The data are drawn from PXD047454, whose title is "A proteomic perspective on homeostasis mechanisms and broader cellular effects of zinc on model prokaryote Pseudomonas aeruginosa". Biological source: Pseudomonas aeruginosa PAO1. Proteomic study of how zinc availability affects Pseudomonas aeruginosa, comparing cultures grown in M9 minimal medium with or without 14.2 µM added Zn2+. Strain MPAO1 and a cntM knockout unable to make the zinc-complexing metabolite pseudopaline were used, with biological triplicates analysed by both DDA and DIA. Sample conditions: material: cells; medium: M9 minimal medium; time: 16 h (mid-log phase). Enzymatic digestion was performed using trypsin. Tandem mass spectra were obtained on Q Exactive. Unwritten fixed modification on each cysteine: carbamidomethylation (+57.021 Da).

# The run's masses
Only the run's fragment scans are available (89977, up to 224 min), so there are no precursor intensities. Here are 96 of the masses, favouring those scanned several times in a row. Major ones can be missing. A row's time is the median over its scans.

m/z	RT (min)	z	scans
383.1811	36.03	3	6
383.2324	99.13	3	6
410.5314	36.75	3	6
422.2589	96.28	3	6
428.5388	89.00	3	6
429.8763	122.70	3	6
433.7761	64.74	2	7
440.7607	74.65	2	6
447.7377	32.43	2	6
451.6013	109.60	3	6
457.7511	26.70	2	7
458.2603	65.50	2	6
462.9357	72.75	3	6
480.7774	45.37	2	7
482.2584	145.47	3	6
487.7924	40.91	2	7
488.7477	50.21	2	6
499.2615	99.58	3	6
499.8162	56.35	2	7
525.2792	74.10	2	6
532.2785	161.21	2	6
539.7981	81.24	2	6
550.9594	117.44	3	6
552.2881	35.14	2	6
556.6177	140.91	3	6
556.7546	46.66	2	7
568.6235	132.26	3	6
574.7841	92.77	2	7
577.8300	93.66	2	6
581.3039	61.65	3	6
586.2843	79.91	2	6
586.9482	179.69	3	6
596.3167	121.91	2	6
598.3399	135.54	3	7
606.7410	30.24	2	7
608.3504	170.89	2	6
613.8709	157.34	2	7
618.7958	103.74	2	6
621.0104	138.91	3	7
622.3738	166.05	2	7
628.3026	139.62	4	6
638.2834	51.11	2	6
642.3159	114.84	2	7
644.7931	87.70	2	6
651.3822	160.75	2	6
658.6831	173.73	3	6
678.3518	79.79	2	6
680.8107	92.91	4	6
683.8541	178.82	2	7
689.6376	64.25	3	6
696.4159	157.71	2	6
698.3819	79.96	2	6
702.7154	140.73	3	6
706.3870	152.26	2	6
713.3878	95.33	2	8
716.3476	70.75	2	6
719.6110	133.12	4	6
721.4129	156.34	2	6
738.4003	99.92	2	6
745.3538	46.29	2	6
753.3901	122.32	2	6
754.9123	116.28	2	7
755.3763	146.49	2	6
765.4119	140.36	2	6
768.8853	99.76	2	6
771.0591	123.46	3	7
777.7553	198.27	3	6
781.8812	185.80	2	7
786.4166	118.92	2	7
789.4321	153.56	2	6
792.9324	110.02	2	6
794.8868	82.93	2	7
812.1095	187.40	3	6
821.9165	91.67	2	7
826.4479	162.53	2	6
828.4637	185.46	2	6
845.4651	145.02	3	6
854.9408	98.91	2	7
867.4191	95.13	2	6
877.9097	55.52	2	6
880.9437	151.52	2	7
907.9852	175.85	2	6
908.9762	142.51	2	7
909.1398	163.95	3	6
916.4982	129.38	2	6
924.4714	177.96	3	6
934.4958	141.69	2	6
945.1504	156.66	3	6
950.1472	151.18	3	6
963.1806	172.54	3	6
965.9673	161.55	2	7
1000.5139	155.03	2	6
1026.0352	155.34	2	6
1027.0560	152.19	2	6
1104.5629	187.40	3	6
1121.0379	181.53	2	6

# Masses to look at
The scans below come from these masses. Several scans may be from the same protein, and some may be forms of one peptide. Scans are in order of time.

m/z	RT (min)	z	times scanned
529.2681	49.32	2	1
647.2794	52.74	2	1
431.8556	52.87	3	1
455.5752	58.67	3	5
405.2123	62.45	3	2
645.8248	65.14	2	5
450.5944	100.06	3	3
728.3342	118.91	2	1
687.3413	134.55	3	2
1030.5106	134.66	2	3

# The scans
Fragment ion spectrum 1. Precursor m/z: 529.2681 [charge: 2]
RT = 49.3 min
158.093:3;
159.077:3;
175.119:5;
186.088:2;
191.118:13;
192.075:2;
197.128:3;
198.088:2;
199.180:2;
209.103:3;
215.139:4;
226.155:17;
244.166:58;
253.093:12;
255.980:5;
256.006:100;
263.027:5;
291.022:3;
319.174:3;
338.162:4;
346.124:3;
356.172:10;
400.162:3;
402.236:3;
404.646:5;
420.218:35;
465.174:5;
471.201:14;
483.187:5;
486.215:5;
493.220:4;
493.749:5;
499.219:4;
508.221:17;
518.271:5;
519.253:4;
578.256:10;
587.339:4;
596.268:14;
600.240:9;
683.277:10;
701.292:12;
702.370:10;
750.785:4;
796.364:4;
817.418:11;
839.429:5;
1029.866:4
Top candidate: AFHDETLPK, firm, 99%
Fragment annotation: 191.118 (a2) | 197.128 (int. TL-H2O) | 215.139 (int. TL) | 226.155 (y2-H2O) | 244.166 (y2) | 253.093 (int. HD) | 338.162 (b3-H2O) | 346.124 (int. DET) | 356.172 (b3) | 400.162 (int. FHD) | 420.218 (y7^2) | 471.201 (b4) | 483.187 (int. HDET) | 493.749 (y8^2) | 587.339 (y5) | 600.240 (b5) | 683.277 (b6-H2O) | 701.292 (b6) | 702.370 (y6) | 796.364 (b7-H2O) | 839.429 (y7)

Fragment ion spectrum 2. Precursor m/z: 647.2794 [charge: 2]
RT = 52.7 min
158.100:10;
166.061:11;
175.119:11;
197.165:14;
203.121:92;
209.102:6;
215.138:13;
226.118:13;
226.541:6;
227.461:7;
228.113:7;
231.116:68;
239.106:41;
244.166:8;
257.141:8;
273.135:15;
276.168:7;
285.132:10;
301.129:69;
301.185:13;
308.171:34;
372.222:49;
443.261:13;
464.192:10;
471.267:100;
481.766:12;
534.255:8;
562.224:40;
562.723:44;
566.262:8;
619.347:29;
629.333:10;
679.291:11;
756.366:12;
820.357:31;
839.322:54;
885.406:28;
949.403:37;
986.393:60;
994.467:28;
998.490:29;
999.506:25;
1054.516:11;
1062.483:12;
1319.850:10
Top candidate: VAHFCSMCGPK, firm, 99%
Fragment annotation: 244.166 (y2) | 301.185 (y3) | 308.171 (b3) | 562.224 (y9^2) | 562.723 (y9^2 M+1) | 679.291 (y6) | 839.322 (y7) | 986.393 (y8)
Probable second peptide in the scan: MVIESM[Oxidation]DPQAR [z=2] - 175.119 (y1) | 231.116 (b2) | 471.267 (y4) | 820.357 (y7) | 949.403 (y8) | 1062.483 (y9)

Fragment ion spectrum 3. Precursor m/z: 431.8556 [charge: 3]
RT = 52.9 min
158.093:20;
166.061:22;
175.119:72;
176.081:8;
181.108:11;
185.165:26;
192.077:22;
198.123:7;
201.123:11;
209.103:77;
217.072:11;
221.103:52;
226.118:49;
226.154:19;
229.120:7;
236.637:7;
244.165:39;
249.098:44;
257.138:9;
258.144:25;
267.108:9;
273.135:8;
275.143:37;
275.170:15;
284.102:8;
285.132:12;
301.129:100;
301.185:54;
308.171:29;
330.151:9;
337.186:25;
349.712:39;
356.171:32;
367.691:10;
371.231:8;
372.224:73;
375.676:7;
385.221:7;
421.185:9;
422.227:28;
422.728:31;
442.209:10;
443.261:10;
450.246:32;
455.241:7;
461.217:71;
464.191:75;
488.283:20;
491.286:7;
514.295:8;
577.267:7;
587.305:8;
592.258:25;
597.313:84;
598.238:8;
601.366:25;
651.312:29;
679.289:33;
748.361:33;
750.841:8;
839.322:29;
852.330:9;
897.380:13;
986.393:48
Same neutral mass as scan 2, at another charge and at about the same time. Shared peaks include that scan's b3, y2, y3, y6, y7 and y8.
Top candidate: VAHFCSMCGPK, firm, 99%
Fragment annotation: 226.154 (y2-H2O) | 244.165 (y2) | 301.185 (y3) | 308.171 (b3) | 455.241 (b4) | 461.217 (y4) | 592.258 (y5) | 679.289 (y6) | 839.322 (y7) | 986.393 (y8)

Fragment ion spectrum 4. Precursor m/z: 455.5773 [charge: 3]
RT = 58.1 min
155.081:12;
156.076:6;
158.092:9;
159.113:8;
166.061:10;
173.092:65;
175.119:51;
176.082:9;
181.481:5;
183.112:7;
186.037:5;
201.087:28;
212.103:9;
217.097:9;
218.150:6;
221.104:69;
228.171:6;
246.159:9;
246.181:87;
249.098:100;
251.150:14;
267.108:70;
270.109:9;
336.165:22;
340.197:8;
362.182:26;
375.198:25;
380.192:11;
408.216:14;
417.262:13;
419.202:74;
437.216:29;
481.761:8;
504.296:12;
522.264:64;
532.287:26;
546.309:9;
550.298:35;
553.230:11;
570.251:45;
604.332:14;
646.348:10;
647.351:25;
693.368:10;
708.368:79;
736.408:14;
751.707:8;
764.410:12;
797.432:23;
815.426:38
Top candidate: EHLGLPNKDDVK, firm, 99%
Fragment annotation: 212.103 (int. PN) | 228.171 (y2-H2O) | 246.181 (y2) | 249.098 (b2-H2O) | 251.150 (int. HL) | 267.108 (b2) | 340.197 (int. PNK) | 362.182 (b3-H2O) | 380.192 (b3) | 408.216 (y7^2) | 419.202 (b4-H2O) | 437.216 (b4) | 532.287 (b5-H2O) | 550.298 (b5) | 570.251 (int. PNKDD) | 604.332 (y5) | 647.351 (b6) | 815.426 (y7)

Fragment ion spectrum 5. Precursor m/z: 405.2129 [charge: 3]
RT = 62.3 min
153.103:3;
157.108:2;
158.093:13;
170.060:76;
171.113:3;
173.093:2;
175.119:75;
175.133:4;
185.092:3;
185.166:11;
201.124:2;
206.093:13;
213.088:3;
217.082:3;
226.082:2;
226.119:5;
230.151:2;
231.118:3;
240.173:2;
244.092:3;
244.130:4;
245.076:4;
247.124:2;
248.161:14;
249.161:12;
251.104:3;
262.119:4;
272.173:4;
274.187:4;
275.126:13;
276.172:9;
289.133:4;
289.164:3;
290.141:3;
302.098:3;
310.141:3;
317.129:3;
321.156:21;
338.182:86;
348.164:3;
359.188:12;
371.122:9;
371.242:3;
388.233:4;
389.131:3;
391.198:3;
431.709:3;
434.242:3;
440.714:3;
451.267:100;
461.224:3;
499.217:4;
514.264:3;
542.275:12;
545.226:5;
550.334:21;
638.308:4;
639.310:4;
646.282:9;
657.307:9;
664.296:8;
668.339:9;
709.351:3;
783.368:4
Top candidate: FKDEGSVIYR, firm, 99%
Fragment annotation: 157.108 (y1-H2O) | 158.093 (y1-NH3) | 175.119 (y1) | 217.082 (int. DE-CO) | 244.130 (int. KD) | 245.076 (int. DE) | 276.172 (b2) | 289.133 (b5^2) | 302.098 (int. DEG) | 321.156 (y2-NH3) | 338.182 (y2) | 389.131 (int. DEGS) | 391.198 (b3) | 434.242 (y3-NH3) | 451.267 (y3) | 461.224 (y8-NH3^2) | 550.334 (y4) | 646.282 (b6-H2O) | 664.296 (b6)

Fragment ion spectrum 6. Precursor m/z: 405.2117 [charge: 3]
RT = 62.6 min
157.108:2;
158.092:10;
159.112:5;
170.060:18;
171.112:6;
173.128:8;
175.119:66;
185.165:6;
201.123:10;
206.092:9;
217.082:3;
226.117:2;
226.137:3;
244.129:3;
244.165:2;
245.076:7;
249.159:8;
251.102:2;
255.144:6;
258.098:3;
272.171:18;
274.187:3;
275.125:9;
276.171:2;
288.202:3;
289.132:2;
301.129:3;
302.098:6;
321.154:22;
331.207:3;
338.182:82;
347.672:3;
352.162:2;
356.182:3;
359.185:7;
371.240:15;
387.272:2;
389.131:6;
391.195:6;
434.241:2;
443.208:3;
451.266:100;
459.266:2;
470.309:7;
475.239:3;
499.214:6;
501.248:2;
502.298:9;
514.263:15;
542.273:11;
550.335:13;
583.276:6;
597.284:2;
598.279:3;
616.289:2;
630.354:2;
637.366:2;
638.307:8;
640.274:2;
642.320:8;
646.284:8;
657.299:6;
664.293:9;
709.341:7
The same precursor as scan 5 and at about the same time. Recurring here: scan 5's b2, b3, b5^2, b6, y1, y2, y3 and y4.
Top candidate: FKDEGSVIYR, firm, 99%
Fragment annotation: 157.108 (y1-H2O) | 158.092 (y1-NH3) | 175.119 (y1) | 217.082 (int. DE-CO) | 226.137 (y3^2) | 244.129 (int. KD) | 245.076 (int. DE) | 276.171 (b2) | 289.132 (b5^2) | 302.098 (int. DEG) | 321.154 (y2-NH3) | 338.182 (y2) | 389.131 (int. DEGS) | 391.195 (b3) | 434.241 (y3-NH3) | 451.266 (y3) | 550.335 (y4) | 637.366 (y5) | 646.284 (b6-H2O) | 664.293 (b6)

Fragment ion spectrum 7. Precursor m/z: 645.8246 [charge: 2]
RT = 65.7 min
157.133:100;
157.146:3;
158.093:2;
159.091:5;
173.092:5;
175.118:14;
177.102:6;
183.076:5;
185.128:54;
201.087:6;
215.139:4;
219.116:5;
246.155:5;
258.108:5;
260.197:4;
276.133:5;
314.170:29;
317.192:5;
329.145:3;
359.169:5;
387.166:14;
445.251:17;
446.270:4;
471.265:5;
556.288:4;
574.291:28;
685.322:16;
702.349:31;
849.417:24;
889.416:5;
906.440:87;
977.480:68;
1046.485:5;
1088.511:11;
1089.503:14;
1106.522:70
Top candidate: AIEAGFQEQAAR, firm, 99%
Fragment annotation: 157.133 (a2) | 158.093 (y1-NH3) | 173.092 (int. EA-CO) | 175.118 (y1) | 183.076 (int. EA-H2O) | 185.128 (b2) | 201.087 (int. EA) | 246.155 (y2) | 258.108 (int. QE) | 276.133 (int. FQ) | 314.170 (b3) | 317.192 (y3) | 329.145 (int. EQA) | 445.251 (y4) | 556.288 (y5-H2O) | 574.291 (y5) | 685.322 (y6-NH3) | 702.349 (y6) | 849.417 (y7) | 889.416 (y8-NH3) | 906.440 (y8) | 977.480 (y9) | 1088.511 (y10-H2O) | 1089.503 (y10-NH3) | 1106.522 (y10)

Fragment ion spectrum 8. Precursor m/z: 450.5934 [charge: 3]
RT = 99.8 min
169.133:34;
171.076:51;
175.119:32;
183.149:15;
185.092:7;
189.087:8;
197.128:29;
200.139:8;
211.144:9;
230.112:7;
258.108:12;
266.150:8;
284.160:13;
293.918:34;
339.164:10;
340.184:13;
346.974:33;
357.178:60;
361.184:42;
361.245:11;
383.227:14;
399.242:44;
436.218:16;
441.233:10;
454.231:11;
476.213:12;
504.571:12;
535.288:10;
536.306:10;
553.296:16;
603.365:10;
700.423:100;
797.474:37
Top candidate: no reliable match

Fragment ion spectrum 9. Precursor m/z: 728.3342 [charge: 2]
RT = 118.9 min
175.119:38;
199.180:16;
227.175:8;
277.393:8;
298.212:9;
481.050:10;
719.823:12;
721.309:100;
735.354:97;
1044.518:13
Top candidate: DYAKENGLSDESK, tentative, 60%
Fragment annotation: 719.823 (precursor-NH3^2) | 721.309 (b6) | 735.354 (y7)

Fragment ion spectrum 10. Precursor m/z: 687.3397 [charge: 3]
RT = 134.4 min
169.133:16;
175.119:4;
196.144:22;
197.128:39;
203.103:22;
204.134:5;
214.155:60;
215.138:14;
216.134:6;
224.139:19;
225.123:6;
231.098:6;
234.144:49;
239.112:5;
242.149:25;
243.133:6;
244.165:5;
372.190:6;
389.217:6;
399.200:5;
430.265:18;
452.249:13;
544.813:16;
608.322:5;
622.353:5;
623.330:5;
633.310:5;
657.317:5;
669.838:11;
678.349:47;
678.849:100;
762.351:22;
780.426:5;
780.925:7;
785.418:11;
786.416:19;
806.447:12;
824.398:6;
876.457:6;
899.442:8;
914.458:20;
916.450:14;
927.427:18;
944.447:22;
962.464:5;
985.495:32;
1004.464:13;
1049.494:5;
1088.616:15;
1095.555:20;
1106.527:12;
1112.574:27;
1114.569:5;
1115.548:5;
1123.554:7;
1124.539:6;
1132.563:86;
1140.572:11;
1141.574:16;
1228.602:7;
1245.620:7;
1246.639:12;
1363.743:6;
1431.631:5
Top candidate: INGNIGNSALGSSIEEEVEK, good, 90%
Fragment annotation: 399.200 (b4) | 633.310 (y5) | 762.351 (y6) | 824.398 (b9-NH3) | 944.447 (y8-H2O) | 962.464 (y8) | 1049.494 (y9) | 1106.527 (y10)

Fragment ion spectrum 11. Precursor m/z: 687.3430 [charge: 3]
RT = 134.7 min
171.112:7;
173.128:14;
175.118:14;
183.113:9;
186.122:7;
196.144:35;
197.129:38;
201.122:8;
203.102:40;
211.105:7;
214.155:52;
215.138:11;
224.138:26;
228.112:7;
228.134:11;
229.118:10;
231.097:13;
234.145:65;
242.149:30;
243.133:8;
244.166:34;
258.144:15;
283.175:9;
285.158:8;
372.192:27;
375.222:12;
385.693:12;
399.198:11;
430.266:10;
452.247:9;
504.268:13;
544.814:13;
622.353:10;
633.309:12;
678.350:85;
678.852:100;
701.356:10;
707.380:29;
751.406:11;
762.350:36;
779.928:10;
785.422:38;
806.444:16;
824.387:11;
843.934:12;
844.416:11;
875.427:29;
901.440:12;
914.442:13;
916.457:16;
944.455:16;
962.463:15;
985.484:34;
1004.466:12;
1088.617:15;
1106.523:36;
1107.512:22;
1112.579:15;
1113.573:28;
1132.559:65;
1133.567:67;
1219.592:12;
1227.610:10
The same precursor as scan 10 and at about the same time. Shared peaks include scan 10's b4, y5, y6, y8 and y10.
Top candidate: INGNIGNSALGSSIEEEVEK, firm, 99%
Fragment annotation: 211.105 (b2-NH3) | 228.134 (b2) | 258.144 (y2-H2O) | 285.158 (b3) | 375.222 (y3) | 399.198 (b4) | 504.268 (y4) | 633.309 (y5) | 762.350 (y6) | 824.387 (b9-NH3) | 875.427 (y7) | 944.455 (y8-H2O) | 962.463 (y8) | 1106.523 (y10) | 1219.592 (y11)

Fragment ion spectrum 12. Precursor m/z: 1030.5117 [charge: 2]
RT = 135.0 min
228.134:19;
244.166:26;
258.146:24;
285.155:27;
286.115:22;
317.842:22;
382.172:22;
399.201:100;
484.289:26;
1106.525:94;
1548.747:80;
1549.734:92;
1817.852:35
Same neutral mass as scan 11, in a different charge state and at about the same time. The peaks in common include that scan's b2, b3, b4 and y10.
Top candidate: INGNIGNSALGSSIEEEVEK, good, 90%
Fragment annotation: 228.134 (b2) | 258.146 (y2-H2O) | 285.155 (b3) | 286.115 (int. NGN) | 382.172 (b4-NH3) | 399.201 (b4) | 1106.525 (y10) | 1548.747 (y15)

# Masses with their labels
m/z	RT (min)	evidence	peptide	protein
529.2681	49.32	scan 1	AFHDETLPK	thiC
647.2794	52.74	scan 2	VAHFCSMCGPK	thiC
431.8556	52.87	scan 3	VAHFCSMCGPK	thiC
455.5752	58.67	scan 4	EHLGLPNKDDVK	thiC
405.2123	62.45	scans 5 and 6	FKDEGSVIYR	thiC
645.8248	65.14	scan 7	AIEAGFQEQAAR	thiC
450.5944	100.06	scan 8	unknown	-
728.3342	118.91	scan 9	DYAKENGLSDESK (uncertain)	thiC, if the peptide is right
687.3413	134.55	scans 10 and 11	INGNIGNSALGSSIEEEVEK	thiC
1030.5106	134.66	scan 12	INGNIGNSALGSSIEEEVEK	thiC

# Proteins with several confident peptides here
- Scans 1, 2, 3, 4, 5, 6, 7, 10, 11 and 12: 6 peptides of Phosphomethylpyrimidine synthase (thiC, Q9HUJ2). These scans cover residues 228-247, 492-503, 556-564, 569-579 and 604-625 of its 627 residues. Scan 9 may belong here too.